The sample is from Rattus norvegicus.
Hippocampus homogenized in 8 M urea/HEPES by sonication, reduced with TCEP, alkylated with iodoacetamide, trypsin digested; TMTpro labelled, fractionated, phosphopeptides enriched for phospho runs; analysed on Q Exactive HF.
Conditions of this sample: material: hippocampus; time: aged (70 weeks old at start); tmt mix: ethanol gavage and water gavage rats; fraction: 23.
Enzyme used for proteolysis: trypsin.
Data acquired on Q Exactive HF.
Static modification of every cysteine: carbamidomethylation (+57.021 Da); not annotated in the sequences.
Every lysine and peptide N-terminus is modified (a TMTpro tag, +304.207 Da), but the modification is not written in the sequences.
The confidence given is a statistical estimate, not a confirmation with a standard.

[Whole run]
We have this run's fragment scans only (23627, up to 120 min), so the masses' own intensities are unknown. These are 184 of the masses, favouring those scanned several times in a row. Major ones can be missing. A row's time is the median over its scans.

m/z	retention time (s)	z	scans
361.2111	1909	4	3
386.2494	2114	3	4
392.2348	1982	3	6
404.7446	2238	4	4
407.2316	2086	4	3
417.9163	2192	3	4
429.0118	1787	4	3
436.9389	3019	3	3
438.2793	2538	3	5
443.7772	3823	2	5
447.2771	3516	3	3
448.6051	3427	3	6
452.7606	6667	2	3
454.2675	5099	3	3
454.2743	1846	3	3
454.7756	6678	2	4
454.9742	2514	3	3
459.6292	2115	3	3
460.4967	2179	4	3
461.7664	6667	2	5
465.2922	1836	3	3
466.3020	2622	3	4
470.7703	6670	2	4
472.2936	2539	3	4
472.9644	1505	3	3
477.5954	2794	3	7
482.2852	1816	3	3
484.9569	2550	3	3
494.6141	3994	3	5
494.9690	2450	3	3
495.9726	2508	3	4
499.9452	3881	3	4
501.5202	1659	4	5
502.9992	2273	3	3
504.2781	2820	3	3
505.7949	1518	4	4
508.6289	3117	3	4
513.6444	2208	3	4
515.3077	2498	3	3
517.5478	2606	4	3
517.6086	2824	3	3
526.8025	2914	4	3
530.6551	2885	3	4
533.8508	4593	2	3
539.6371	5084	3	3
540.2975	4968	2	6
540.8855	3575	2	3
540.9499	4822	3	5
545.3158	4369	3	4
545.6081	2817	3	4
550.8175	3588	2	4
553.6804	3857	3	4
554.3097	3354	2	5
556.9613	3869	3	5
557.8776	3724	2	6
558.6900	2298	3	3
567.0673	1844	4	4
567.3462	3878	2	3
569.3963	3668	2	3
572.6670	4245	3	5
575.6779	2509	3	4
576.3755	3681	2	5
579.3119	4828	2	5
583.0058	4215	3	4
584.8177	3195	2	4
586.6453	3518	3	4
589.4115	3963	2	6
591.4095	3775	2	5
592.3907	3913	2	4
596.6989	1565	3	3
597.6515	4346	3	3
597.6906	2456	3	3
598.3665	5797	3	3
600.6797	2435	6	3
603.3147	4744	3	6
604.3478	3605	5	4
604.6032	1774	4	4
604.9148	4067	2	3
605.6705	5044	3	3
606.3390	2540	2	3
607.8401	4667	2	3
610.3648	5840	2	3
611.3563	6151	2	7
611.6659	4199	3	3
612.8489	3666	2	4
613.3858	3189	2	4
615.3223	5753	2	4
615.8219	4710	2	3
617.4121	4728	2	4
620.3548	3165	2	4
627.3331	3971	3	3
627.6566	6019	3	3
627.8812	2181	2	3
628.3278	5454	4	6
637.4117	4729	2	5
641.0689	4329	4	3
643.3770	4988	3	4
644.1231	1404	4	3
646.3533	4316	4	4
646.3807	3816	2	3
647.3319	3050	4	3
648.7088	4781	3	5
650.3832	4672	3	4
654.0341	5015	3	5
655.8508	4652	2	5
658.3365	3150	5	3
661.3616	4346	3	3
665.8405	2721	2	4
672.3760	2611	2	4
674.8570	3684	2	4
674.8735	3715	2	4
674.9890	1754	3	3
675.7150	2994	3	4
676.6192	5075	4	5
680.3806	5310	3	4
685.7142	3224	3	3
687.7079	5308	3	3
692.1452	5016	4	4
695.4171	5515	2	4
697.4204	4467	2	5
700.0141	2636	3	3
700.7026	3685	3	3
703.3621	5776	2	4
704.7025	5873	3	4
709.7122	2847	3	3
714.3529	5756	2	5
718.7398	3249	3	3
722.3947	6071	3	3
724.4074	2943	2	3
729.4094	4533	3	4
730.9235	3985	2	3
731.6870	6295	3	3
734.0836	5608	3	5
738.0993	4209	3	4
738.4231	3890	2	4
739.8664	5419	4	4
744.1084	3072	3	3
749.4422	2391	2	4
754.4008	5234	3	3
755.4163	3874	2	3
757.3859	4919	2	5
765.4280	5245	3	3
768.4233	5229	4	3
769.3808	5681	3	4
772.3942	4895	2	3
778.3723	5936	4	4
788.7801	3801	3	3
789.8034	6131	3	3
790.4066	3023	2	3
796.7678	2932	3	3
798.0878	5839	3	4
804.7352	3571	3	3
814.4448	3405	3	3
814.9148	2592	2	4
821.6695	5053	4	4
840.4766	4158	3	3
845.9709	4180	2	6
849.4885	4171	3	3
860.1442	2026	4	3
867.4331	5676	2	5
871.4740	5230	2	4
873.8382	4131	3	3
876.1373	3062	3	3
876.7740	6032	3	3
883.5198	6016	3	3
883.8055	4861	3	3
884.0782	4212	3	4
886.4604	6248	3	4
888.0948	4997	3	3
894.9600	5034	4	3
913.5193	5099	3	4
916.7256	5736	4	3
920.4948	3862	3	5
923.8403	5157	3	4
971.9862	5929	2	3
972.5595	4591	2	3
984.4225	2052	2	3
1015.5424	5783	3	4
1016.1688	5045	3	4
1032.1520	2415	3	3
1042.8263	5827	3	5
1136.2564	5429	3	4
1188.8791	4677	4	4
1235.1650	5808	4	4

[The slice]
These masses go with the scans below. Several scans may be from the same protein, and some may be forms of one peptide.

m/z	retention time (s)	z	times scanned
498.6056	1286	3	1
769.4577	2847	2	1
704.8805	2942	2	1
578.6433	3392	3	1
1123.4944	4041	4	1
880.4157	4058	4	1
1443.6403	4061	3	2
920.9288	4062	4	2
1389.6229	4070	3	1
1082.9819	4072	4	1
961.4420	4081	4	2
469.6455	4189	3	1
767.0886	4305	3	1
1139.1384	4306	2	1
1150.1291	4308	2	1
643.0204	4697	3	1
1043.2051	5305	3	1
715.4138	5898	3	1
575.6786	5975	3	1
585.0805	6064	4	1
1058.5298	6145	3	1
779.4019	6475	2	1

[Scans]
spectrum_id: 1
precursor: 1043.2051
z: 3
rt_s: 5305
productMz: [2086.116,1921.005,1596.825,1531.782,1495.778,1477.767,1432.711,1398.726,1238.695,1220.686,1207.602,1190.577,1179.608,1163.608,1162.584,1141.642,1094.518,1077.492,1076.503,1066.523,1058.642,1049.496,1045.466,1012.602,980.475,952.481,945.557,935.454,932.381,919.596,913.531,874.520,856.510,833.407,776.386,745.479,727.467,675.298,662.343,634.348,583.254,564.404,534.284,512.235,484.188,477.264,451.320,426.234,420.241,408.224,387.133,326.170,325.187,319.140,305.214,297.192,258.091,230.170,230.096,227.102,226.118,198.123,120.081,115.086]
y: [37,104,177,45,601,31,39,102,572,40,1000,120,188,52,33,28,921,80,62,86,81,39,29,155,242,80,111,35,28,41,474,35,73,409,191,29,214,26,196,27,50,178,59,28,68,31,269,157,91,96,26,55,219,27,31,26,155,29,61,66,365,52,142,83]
Ion assignments: 451.320 = y1+, 564.404 = y2+, 727.467 = y3+, 856.510 = y4+, 913.531 = y5+, 1012.602 = y6+, 1141.642 = y7+, 1238.695 = y8+, 1398.726 = y9+, 1495.778 = y10+, 1596.825 = y11+, 1921.005 = y14+, 420.241 = b1+, 477.264 = b2+, 534.284 = b3+, 662.343 = b4+, 776.386 = b5+, 833.407 = b6+, 980.475 = b7+, 1094.518 = b8+, 1207.602 = b9+, 1432.711 = b11+, 1531.782 = b12+, 1220.686 = y8-H2O+, 1477.767 = y10-H2O+, 1076.503 = b8-H2O+, 1077.492 = b8-NH3+, 1190.577 = b9-NH3+, 634.348 = a4+, 952.481 = a7+, 1066.523 = a8+, 1179.608 = a9+, 198.123 = internal PQ-CO, 226.118 = internal PQ, 227.102 = internal PE, 230.096 = internal PC-CO, 258.091 = internal PC, 319.140 = internal NGF, 325.187 = internal NIP, 326.170 = internal PEV, 387.133 = internal CPE, 426.234 = internal PQVT, 484.188 = internal PCPE, 512.235 = internal PEVGE, 583.254 = internal PCPEV, 675.298 = internal PEVGEY, 120.081 = imm. F, 305.214 = whole tag
Proposed peptide: DGGQNGFNIPQVTPCPEVGEYLK
Match confidence: firm

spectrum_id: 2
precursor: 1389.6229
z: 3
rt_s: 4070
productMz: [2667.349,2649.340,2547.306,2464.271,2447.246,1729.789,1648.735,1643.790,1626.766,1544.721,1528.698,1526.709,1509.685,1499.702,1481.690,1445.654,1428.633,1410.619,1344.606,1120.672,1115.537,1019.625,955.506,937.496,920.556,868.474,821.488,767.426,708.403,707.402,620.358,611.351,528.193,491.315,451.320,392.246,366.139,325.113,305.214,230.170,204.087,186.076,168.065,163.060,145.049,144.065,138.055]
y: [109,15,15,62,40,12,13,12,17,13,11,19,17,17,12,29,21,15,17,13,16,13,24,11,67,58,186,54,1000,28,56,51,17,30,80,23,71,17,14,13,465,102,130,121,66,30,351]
Ion assignments: 451.320 = y1+, 611.351 = y2+, 708.403 = y3+, 821.488 = y4+, 920.556 = y5+, 1019.625 = y6+, 1120.672 = y7+, 392.246 = b1+, 491.315 = b2+, 620.358 = b3+, 767.426 = b4+, 868.474 = b5+, 955.506 = b6+, 1115.537 = b7+, 1344.606 = b9+, 1445.654 = b10+, 1544.721 = b11+, 1643.790 = b12+, 937.496 = b6-H2O+, 1428.633 = b10-NH3+, 1526.709 = b11-H2O+, 1626.766 = b12-NH3+, 138.055 = ox HexNAc fragment, 144.065 = ox HexNAc fragment, 168.065 = ox HexNAc-2H2O, 186.076 = ox HexNAc-H2O, 204.087 = ox HexNAc, 366.139 = ox HexHexNAc, 528.193 = ox Hex2HexNAc, 2464.271 = Y0+, 2667.349 = Y1+, 305.214 = whole tag
Proposed peptide: SVEFTSCN(HexNAc2Hex8)DTVVIPCK
Match confidence: good

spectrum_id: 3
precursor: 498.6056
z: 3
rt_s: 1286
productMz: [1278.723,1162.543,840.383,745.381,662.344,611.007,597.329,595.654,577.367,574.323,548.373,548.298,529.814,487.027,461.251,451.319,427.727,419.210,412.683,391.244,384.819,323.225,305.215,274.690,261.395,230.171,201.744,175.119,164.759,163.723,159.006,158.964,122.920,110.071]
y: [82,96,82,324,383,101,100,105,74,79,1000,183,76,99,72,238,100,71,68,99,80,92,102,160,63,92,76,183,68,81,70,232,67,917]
Ion assignments: 451.319 = y1+, 548.373 = y2+, 274.690 = y2++, 548.298 = b2+, 662.344 = b3+, 745.381 = b4-CH4SO+, 110.071 = imm. H, 305.215 = whole tag
Proposed peptide: ENNM(ox)HPK
Match confidence: good

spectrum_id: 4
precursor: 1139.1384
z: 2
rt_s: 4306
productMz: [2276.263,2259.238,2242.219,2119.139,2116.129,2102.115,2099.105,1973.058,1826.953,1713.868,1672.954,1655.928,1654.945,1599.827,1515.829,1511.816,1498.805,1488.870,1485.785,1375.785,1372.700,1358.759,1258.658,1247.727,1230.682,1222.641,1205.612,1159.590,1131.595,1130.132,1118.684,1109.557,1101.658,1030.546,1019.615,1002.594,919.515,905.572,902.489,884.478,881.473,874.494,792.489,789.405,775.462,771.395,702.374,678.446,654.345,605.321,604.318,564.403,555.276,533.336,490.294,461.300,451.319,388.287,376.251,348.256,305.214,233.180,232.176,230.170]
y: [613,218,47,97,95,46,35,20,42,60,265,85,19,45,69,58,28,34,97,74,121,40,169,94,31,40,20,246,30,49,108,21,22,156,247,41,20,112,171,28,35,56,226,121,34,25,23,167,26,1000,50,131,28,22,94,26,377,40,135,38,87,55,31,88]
Ion assignments: 451.319 = y1+, 564.403 = y2+, 678.446 = y3+, 792.489 = y4+, 905.572 = y5+, 1019.615 = y6+, 1118.684 = y7+, 1247.727 = y8+, 1375.785 = y9+, 1488.870 = y10+, 1672.954 = y12+, 376.251 = b1+, 490.294 = b2+, 605.321 = b3+, 702.374 = b4+, 789.405 = b5+, 902.489 = b6+, 1030.546 = b7+, 1159.590 = b8+, 1258.658 = b9+, 1372.700 = b10+, 1485.785 = b11+, 1599.827 = b12+, 1713.868 = b13+, 1826.953 = b14+, 775.462 = y4-NH3+, 1002.594 = y6-NH3+, 1101.658 = y7-NH3+, 1358.759 = y9-NH3+, 1654.945 = y12-H2O+, 1655.928 = y12-NH3+, 771.395 = b5-H2O+, 884.478 = b6-H2O+, 348.256 = a1+, 874.494 = a6+, 1131.595 = a8+, 1130.132 = precursor-H2O++, 555.276 = internal PSLQE, 654.345 = internal PSLQEV, 305.214 = whole tag
Proposed peptide: ANDPSLQEVNLNNIK
Match confidence: firm

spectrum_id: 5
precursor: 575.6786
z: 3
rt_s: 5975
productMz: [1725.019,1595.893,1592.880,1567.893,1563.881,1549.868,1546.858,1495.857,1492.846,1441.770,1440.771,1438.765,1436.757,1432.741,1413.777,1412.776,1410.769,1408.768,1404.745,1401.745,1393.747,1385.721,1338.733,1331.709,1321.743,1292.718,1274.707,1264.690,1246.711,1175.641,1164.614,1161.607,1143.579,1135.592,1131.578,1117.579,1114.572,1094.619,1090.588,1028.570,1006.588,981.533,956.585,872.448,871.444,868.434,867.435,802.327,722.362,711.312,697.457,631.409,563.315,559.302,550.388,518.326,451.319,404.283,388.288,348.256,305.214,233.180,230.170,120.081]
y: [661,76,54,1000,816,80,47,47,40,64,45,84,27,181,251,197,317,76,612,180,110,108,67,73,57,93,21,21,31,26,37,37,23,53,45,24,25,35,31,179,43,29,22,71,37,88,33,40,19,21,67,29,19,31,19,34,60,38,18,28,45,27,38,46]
Ion assignments: 451.319 = y1+, 550.388 = y2+, 697.457 = y3+, 981.533 = y5+, 1094.619 = y6+, 1321.743 = y8+, 404.283 = b1+, 518.326 = b2+, 631.409 = b3+, 1028.570 = b6+, 1175.641 = b7+, 1274.707 = b8+, 1246.711 = a8+, 1725.019 = precursor+, 120.081 = imm. F, 305.214 = whole tag
Proposed peptide: VNILFDFVK plus a sodium ion in place of a proton (+21.982 Da), site not determined
Match confidence: tentative

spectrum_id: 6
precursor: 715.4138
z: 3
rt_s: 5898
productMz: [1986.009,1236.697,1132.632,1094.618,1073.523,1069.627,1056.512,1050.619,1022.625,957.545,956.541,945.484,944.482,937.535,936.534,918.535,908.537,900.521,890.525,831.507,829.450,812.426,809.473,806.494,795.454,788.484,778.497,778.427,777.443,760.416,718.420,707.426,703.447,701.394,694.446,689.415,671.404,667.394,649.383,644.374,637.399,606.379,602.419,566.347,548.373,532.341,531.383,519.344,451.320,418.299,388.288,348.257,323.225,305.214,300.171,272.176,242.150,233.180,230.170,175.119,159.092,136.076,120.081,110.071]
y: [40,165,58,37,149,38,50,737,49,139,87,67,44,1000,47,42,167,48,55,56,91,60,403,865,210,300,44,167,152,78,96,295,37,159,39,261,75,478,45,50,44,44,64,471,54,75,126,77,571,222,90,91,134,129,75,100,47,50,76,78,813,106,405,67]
Ion assignments: 451.320 = y1+, 566.347 = y2+, 667.394 = y3+, 795.454 = y4+, 908.537 = y5+, 1094.618 = y6+, 418.299 = b1+, 519.344 = b2+, 606.379 = b3+, 707.426 = b4+, 806.494 = b5+, 937.535 = b6+, 1050.619 = b7+, 1236.697 = b8+, 649.383 = y3-H2O+, 777.443 = y4-H2O+, 778.427 = y4-NH3+, 890.525 = y5-H2O+, 689.415 = b4-H2O+, 788.484 = b5-H2O+, 778.497 = a5+, 1022.625 = a7+, 242.150 = internal LQ, 272.176 = internal LW-CO, 300.171 = internal LW, 159.092 = imm. W, 305.214 = whole tag
Proposed peptide: LTSTVMLWLQTN(deam)K
Match confidence: firm

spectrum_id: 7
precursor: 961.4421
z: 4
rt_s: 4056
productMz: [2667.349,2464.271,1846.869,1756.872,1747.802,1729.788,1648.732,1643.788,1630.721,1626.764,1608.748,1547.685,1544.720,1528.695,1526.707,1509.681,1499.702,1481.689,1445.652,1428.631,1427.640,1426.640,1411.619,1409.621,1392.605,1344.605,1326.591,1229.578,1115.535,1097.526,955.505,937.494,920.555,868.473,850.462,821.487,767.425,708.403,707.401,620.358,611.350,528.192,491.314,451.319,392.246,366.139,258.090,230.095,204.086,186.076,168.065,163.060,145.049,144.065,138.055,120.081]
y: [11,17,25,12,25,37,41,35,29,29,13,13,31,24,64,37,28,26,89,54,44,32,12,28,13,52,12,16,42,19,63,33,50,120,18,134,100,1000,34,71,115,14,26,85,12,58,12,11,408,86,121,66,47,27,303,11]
Ion assignments: 451.319 = y1+, 611.350 = y2+, 708.403 = y3+, 821.487 = y4+, 920.555 = y5+, 392.246 = b1+, 491.314 = b2+, 620.358 = b3+, 767.425 = b4+, 868.473 = b5+, 955.505 = b6+, 1115.535 = b7+, 1229.578 = b8+, 1344.605 = b9+, 1445.652 = b10+, 1544.720 = b11+, 1643.788 = b12+, 1756.872 = b13+, 850.462 = b5-H2O+, 937.494 = b6-H2O+, 1097.526 = b7-H2O+, 1326.591 = b9-H2O+, 1427.640 = b10-H2O+, 1428.631 = b10-NH3+, 1526.707 = b11-H2O+, 1626.764 = b12-NH3+, 138.055 = ox HexNAc fragment, 144.065 = ox HexNAc fragment, 168.065 = ox HexNAc-2H2O, 186.076 = ox HexNAc-H2O, 204.086 = ox HexNAc, 366.139 = ox HexHexNAc, 528.192 = ox Hex2HexNAc, 2464.271 = Y0+, 2667.349 = Y1+, 230.095 = internal PC-CO, 258.090 = internal PC, 120.081 = imm. F
Proposed peptide: SVEFTSCN(HexNAc2Hex6)DTVVIPCK
Match confidence: good

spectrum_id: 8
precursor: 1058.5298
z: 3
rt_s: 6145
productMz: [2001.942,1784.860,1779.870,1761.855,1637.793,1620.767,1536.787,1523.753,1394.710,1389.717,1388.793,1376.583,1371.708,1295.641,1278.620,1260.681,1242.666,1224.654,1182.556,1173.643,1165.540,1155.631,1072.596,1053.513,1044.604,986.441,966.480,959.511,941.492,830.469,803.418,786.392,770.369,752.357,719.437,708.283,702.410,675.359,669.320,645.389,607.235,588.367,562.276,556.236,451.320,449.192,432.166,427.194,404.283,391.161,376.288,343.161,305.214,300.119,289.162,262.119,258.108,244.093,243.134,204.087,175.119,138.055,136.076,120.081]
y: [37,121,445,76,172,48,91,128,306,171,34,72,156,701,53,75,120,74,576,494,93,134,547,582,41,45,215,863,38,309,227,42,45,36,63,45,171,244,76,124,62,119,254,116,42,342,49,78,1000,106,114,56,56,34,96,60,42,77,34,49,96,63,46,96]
Ion assignments: 175.119 = y1+, 289.162 = y2+, 449.192 = y3+, 562.276 = y4+, 675.359 = y5+, 803.418 = y6+, 966.480 = y7+, 1053.513 = y8+, 1182.556 = y9+, 1295.641 = y10+, 1394.710 = y11+, 1523.753 = y12+, 1637.793 = y13+, 1784.860 = y14+, 404.283 = b1+, 588.367 = b3+, 645.389 = b4+, 702.410 = b5+, 830.469 = b6+, 959.511 = b7+, 1072.596 = b8+, 1173.643 = b9+, 1260.681 = b10+, 1389.717 = b11+, 1536.787 = b12+, 1779.870 = b14+, 432.166 = y3-NH3+, 786.392 = y6-NH3+, 1165.540 = y9-NH3+, 1278.620 = y10-NH3+, 1620.767 = y13-NH3+, 941.492 = b7-H2O+, 1155.631 = b9-H2O+, 1242.666 = b10-H2O+, 1371.708 = b11-H2O+, 1761.855 = b14-H2O+, 376.288 = a1+, 1044.604 = a8+, 243.134 = internal EL, 244.093 = internal NE, 258.108 = internal QE, 262.119 = internal FN, 343.161 = internal NEV, 391.161 = internal EFN, 427.194 = internal PSGGQ, 556.236 = internal PSGGQE, 120.081 = imm. F, 136.076 = imm. Y, 305.214 = whole tag
Proposed peptide: VPSGGQELTSEFNEVLESYQLLCNR
Match confidence: firm

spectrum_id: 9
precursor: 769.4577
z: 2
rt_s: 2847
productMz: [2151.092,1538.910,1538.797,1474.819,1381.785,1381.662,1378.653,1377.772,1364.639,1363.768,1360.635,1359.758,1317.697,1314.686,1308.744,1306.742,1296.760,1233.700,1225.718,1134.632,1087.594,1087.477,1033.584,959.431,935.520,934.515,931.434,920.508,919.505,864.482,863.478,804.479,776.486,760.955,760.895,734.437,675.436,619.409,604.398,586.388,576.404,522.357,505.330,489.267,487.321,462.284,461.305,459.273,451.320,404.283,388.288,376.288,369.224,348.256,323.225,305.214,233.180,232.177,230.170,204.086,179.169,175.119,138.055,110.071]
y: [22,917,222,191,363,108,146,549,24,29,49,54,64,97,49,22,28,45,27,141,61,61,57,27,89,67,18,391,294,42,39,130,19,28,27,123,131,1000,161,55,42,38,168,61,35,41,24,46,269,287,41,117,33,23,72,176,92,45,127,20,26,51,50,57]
Ion assignments: 451.320 = y1+, 522.357 = y2+, 619.409 = y3+, 734.437 = y4+, 863.478 = y5+, 934.515 = y6+, 1033.584 = y7+, 1134.632 = y8+, 404.283 = b1+, 505.330 = b2+, 604.398 = b3+, 675.436 = b4+, 804.479 = b5+, 919.505 = b6+, 1087.594 = b8+, 487.321 = b2-H2O+, 586.388 = b3-H2O+, 376.288 = a1+, 576.404 = a3+, 776.486 = a5+, 305.214 = whole tag, 864.482 = y5+ isotope
Proposed peptide: VTVAEDPAK
Match confidence: firm

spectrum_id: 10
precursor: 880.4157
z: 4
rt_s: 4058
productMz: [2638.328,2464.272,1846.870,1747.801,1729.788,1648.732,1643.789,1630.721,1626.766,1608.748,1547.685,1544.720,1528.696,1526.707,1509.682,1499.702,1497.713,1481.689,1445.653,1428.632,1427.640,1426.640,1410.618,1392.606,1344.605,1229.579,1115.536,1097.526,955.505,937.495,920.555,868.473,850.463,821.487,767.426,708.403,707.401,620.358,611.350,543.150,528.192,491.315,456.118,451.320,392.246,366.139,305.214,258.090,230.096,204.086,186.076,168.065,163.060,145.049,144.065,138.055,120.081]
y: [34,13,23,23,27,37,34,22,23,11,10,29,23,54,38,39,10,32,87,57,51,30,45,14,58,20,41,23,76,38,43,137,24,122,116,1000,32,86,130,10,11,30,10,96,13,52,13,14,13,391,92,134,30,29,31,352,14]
Ion assignments: no assignments
Proposed peptide: no peptide assigned

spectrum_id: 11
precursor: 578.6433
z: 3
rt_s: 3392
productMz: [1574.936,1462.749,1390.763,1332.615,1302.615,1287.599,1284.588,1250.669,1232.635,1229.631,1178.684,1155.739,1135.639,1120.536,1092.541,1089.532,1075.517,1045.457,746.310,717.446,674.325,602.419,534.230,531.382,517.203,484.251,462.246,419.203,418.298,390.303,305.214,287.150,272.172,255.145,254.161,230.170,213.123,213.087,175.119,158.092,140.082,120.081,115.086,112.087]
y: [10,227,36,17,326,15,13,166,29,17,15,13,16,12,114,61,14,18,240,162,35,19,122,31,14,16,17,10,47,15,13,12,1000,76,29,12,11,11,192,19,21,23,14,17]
Ion assignments: 175.119 = y1+, 272.172 = y2+, 484.251 = y4+, 418.298 = b1+, 531.382 = b2+, 602.419 = b3+, 717.446 = b4+, 1135.639 = b7+, 1250.669 = b8+, 1462.749 = b10+, 158.092 = y1-NH3+, 254.161 = y2-H2O+, 255.145 = y2-NH3+, 390.303 = a1+, 213.087 = internal DP, 419.203 = internal DFR, 534.230 = internal DFRD, 112.087 = imm. R-NH3, 120.081 = imm. F, 305.214 = whole tag
Proposed peptide: LIADFRDDPDPR
Match confidence: firm

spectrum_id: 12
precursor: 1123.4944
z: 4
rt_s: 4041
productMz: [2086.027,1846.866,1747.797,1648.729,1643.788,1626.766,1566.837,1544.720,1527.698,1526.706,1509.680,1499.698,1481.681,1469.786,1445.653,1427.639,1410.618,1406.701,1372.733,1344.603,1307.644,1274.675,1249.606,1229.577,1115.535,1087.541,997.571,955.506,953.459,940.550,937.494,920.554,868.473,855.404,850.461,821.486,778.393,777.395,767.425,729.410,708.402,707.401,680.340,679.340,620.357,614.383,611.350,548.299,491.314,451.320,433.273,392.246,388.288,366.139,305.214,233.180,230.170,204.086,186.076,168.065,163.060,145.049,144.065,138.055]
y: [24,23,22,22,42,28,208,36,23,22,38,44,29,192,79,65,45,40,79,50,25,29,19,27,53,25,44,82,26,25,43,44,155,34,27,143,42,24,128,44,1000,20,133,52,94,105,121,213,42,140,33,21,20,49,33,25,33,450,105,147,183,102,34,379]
Ion assignments: no assignments
Proposed peptide: no reliable match

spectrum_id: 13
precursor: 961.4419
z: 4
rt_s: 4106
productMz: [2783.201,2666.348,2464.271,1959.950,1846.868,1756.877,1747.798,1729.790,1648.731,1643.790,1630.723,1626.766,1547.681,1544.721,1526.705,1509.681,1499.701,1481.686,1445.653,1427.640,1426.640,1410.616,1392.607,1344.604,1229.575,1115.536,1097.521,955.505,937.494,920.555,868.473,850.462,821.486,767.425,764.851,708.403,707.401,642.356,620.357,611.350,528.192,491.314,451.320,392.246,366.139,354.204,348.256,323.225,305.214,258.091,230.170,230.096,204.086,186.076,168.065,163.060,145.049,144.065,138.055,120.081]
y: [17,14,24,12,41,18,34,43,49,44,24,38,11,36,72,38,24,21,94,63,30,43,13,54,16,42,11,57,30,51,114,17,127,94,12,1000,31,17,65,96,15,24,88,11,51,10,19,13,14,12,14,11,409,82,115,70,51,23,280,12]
Ion assignments: no assignments
Proposed peptide: none found

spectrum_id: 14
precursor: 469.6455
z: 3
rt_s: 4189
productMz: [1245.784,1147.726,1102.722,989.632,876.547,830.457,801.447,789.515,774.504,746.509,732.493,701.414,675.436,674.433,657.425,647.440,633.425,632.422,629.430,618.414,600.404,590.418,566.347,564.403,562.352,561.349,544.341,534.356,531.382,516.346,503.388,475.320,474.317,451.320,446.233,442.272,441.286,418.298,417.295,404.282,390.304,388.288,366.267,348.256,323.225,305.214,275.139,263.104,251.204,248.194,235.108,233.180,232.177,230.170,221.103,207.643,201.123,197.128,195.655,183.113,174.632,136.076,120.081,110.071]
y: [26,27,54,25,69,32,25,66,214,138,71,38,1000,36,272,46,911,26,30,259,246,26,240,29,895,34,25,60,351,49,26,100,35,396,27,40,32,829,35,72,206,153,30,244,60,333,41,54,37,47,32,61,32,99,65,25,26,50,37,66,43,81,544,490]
Ion assignments: 451.320 = y1+, 534.356 = y2+, 633.425 = y3+, 732.493 = y4+, 789.515 = y5+, 876.547 = y6+, 989.632 = y7+, 418.298 = b1+, 531.382 = b2+, 618.414 = b3+, 675.436 = b4+, 774.504 = b5+, 516.346 = y2-H2O+, 600.404 = b3-H2O+, 657.425 = b4-H2O+, 390.304 = a1+, 503.388 = a2+, 590.418 = a3+, 647.440 = a4+, 746.509 = a5+, 183.113 = internal VT(-h2o), 201.123 = internal LS, 305.214 = whole tag
Proposed peptide: ILSGVVT(-h2o)K
Match confidence: good

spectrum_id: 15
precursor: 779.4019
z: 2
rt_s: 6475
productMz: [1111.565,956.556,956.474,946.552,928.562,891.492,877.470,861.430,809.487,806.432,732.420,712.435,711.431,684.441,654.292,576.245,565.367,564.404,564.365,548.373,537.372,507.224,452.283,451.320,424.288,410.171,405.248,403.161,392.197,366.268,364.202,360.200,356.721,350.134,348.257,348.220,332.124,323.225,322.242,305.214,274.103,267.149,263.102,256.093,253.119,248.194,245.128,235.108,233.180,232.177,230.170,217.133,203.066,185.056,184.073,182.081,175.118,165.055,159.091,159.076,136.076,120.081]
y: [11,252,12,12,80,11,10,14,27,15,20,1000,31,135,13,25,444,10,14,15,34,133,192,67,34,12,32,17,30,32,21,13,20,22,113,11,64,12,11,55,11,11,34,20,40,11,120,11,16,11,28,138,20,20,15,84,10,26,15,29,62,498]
Ion assignments: 182.081 = y1+, 253.119 = y2+, 452.283 = b1+, 565.367 = b2+, 712.435 = b3+, 809.487 = b4+, 956.556 = b5+, 235.108 = y2-H2O+, 424.288 = a1+, 537.372 = a2+, 684.441 = a3+, 928.562 = a5+, 159.076 = internal SA, 185.056 = internal DS-H2O, 203.066 = internal DS, 217.133 = internal FP-CO, 245.128 = internal FP, 256.093 = internal DSA-H2O, 263.102 = internal FD, 274.103 = internal DSA, 332.124 = internal FDS-H2O, 350.134 = internal FDS, 392.197 = internal FPF, 410.171 = internal FFD, 507.224 = internal PFFD, 120.081 = imm. F, 136.076 = imm. Y, 305.214 = whole tag
Proposed peptide: FLFPFFDSAY
Match confidence: firm

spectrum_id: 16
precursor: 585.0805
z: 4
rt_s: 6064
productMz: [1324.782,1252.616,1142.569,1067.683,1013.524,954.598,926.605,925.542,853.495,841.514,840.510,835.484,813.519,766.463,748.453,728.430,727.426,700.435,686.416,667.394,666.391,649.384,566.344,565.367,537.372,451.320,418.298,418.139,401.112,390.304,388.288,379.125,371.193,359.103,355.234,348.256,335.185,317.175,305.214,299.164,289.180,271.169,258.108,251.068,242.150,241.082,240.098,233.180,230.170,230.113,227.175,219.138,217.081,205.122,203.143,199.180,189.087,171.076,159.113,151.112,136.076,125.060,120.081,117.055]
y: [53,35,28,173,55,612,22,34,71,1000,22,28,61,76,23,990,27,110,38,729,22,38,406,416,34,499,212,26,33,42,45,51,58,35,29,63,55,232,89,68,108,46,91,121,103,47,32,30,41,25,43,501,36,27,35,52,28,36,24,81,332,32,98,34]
Ion assignments: 451.320 = y1+, 566.344 = y2+, 667.394 = y3+, 766.463 = y4+, 853.495 = y5+, 1013.524 = y6+, 1142.569 = y7+, 418.298 = b1+, 565.367 = b2+, 728.430 = b3+, 841.514 = b4+, 954.598 = b5+, 1067.683 = b6+, 1324.782 = b8+, 649.384 = y3-H2O+, 748.453 = y4-H2O+, 835.484 = y5-H2O+, 1252.616 = y8-H2O+, 390.304 = a1+, 537.372 = a2+, 700.435 = a3+, 813.519 = a4+, 926.605 = a5+, 189.087 = internal TD-CO, 199.180 = internal LL-CO, 217.081 = internal TD, 227.175 = internal LL, 230.113 = internal QE-CO, 240.098 = internal QE-H2O, 242.150 = internal LQ, 258.108 = internal QE, 355.234 = internal LLQ, 371.193 = internal LQE, 418.139 = internal QEC, 120.081 = imm. F, 136.076 = imm. Y, 305.214 = whole tag
Proposed peptide: LFYLLLQECSVTDK
Match confidence: firm

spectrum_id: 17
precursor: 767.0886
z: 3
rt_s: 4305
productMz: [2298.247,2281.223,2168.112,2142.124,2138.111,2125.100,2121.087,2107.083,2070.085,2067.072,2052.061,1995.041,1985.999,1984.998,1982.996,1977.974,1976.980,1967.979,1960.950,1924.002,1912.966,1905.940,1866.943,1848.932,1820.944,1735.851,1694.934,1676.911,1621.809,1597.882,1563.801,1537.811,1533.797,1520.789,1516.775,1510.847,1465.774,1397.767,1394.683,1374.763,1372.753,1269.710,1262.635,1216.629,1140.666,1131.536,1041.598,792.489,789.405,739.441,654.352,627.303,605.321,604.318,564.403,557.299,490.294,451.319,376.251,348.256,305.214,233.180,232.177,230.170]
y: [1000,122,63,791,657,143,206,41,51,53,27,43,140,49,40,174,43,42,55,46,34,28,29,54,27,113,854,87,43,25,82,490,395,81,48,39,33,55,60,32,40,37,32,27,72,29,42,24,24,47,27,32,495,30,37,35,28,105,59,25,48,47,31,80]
Ion assignments: no assignments
Proposed peptide: unidentified

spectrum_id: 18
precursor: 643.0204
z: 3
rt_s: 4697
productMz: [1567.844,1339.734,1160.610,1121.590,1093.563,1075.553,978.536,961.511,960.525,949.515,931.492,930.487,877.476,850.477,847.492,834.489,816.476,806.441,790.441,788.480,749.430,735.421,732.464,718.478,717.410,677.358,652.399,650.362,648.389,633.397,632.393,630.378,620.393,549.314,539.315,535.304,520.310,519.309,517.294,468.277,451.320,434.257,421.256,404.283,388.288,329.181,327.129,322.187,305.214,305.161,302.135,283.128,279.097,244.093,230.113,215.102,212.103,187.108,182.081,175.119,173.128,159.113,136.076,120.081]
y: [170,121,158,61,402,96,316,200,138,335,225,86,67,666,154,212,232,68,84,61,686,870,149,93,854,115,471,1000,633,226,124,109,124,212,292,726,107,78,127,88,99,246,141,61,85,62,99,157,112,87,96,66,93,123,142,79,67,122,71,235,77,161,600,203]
Ion assignments: 175.119 = y1+, 322.187 = y2+, 421.256 = y3+, 549.314 = y4+, 650.362 = y5+, 749.430 = y6+, 850.477 = y7+, 978.536 = y8+, 1093.563 = y9+, 434.257 = b1+, 535.304 = b2+, 648.389 = b3+, 735.421 = b4+, 834.489 = b5+, 949.515 = b6+, 305.161 = y2-NH3+, 960.525 = y8-H2O+, 961.511 = y8-NH3+, 1075.553 = y9-H2O+, 517.294 = b2-H2O+, 630.378 = b3-H2O+, 717.410 = b4-H2O+, 816.476 = b5-H2O+, 1160.610 = b8-H2O+, 620.393 = a3+, 159.113 = internal SV-CO, 187.108 = internal SV, 212.103 = internal QT-H2O, 215.102 = internal VD, 230.113 = internal QT, 244.093 = internal DQ, 302.135 = internal SVD, 329.181 = internal QTV, 120.081 = imm. F, 305.214 = whole tag
Proposed peptide: ETISVDQTVTQVFR
Match confidence: firm

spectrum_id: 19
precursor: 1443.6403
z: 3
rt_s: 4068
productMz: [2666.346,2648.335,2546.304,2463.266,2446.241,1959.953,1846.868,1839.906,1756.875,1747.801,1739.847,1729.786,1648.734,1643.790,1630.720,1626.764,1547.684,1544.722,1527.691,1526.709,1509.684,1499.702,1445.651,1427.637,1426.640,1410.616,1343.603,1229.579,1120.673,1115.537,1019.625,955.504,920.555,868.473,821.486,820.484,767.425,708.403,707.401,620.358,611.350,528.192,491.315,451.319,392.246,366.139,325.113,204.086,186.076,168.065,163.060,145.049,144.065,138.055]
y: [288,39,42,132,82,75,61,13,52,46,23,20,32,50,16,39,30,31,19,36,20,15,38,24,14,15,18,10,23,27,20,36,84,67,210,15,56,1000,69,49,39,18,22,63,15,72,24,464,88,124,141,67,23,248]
Ion assignments: no assignments
Proposed peptide: none found

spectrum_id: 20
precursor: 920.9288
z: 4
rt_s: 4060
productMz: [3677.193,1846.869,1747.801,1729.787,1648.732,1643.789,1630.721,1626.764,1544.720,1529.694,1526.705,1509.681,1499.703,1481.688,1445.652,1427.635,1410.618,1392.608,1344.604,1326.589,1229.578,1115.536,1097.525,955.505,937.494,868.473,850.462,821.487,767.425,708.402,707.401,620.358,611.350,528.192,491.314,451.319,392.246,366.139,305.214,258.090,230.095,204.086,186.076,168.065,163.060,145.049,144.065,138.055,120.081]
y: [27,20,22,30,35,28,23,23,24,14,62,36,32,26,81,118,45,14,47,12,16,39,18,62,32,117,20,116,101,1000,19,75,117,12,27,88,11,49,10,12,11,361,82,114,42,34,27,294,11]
Ion assignments: no assignments
Proposed peptide: unidentified

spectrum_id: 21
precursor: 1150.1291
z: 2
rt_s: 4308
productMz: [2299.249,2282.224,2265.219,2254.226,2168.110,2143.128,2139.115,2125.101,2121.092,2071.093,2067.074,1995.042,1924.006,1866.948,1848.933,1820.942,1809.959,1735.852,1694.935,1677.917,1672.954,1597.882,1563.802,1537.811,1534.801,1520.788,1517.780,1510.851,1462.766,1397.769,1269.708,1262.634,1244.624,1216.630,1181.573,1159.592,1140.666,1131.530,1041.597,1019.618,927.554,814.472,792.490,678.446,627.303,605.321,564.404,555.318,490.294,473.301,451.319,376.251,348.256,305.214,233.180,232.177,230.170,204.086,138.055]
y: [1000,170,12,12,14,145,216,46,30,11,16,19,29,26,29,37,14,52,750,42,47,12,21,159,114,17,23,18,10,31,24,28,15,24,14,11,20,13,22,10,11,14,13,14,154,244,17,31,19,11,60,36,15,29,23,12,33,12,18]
Ion assignments: no assignments
Proposed peptide: unknown

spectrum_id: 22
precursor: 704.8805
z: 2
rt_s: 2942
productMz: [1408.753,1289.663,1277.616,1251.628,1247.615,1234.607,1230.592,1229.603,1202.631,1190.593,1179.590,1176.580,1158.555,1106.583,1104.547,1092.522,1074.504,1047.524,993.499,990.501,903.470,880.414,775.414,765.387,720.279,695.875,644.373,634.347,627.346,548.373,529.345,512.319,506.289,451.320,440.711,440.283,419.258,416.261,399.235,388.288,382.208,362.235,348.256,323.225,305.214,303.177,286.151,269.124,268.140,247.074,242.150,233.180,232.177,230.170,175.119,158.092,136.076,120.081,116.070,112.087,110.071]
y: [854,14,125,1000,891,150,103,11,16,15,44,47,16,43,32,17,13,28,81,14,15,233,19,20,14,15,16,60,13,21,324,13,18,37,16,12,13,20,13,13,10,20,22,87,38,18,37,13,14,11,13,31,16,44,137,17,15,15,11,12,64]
Ion assignments: 175.119 = y1+, 303.177 = y2+, 416.261 = y3+, 529.345 = y4+, 644.373 = y5+, 775.414 = y6+, 903.470 = y7+, 990.501 = y8+, 1047.524 = y9+, 362.235 = b1+, 419.258 = b2+, 506.289 = b3+, 634.347 = b4+, 765.387 = b5+, 880.414 = b6+, 993.499 = b7+, 1106.583 = b8+, 158.092 = y1-NH3+, 286.151 = y2-NH3+, 399.235 = y3-NH3+, 512.319 = y4-NH3+, 627.346 = y5-NH3+, 695.875 = precursor-H2O++, 1408.753 = precursor+, 112.087 = imm. R-NH3, 305.214 = whole tag
Proposed peptide: GGSQMDLLQR
Match confidence: firm

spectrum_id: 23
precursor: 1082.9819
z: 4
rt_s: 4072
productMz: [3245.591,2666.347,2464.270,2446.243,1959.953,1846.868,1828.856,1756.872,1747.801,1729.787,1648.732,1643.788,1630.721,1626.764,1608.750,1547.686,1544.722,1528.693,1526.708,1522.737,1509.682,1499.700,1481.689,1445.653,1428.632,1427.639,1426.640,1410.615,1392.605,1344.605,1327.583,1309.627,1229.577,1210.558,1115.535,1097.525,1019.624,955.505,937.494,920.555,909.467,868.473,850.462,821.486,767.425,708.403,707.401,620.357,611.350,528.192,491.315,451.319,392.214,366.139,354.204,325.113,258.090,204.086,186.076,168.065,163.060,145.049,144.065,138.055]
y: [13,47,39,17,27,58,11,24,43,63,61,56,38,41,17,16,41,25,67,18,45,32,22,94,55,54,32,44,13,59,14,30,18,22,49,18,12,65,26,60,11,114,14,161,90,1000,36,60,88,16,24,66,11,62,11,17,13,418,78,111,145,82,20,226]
Ion assignments: no assignments
Proposed peptide: none found

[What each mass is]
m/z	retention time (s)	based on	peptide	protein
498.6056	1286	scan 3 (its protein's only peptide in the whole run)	ENNM(ox)HPK	Rimoc1 (rests on one peptide)
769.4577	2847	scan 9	VTVAEDPAK	a variant or close relative of Cyld
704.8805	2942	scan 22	GGSQMDLLQR	Utrn
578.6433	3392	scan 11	LIADFRDDPDPR	Got1
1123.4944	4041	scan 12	not assigned	-
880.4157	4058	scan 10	not assigned	-
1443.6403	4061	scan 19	not assigned	-
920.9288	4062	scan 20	not assigned	-
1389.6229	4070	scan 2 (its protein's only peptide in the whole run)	SVEFTSCN(HexNAc2Hex8)DTVVIPCK	Cd47 (rests on one peptide)
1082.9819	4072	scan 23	not assigned	-
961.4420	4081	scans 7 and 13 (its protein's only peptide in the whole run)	SVEFTSCN(HexNAc2Hex6)DTVVIPCK	Cd47 (rests on one peptide)
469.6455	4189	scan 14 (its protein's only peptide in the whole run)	ILSGVVT(-h2o)K	Rps11 (rests on one peptide)
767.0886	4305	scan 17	not assigned	-
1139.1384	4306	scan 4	ANDPSLQEVNLNNIK	Tmod2
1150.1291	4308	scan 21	not assigned	-
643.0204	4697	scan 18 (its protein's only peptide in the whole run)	ETISVDQTVTQVFR	Depdc5 (rests on one peptide)
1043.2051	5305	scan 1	DGGQNGFNIPQVTPCPEVGEYLK	Cyld
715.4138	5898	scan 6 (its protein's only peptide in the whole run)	LTSTVMLWLQTN(deam)K	Capzb (rests on one peptide)
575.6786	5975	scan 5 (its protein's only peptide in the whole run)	VNILFDFVK + a sodium ion in place of a proton (+21.982 Da) (site open) (only a guess)	Eif5, if the peptide is right (rests on one peptide)
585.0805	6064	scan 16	LFYLLLQECSVTDK	Cyld
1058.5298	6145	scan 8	VPSGGQELTSEFNEVLESYQLLCNR	Utrn
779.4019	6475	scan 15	FLFPFFDSAY	Got1

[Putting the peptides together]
- Scans 1, 9 and 16: 3 peptides of Ubiquitin carboxyl-terminal hydrolase CYLD (Cyld, Q66H62) or of its close relatives.
- Scans 8 and 22: 2 peptides of Utrophin (Utrn, G3V7L1). These scans cover residues 1196-1220 and 1413-1422 of its 3419 residues.
- Scans 11 and 15: 2 peptides of Aspartate aminotransferase, cytoplasmic (Got1, P13221). These scans cover residues 21-32 and 217-226 of its 413 residues.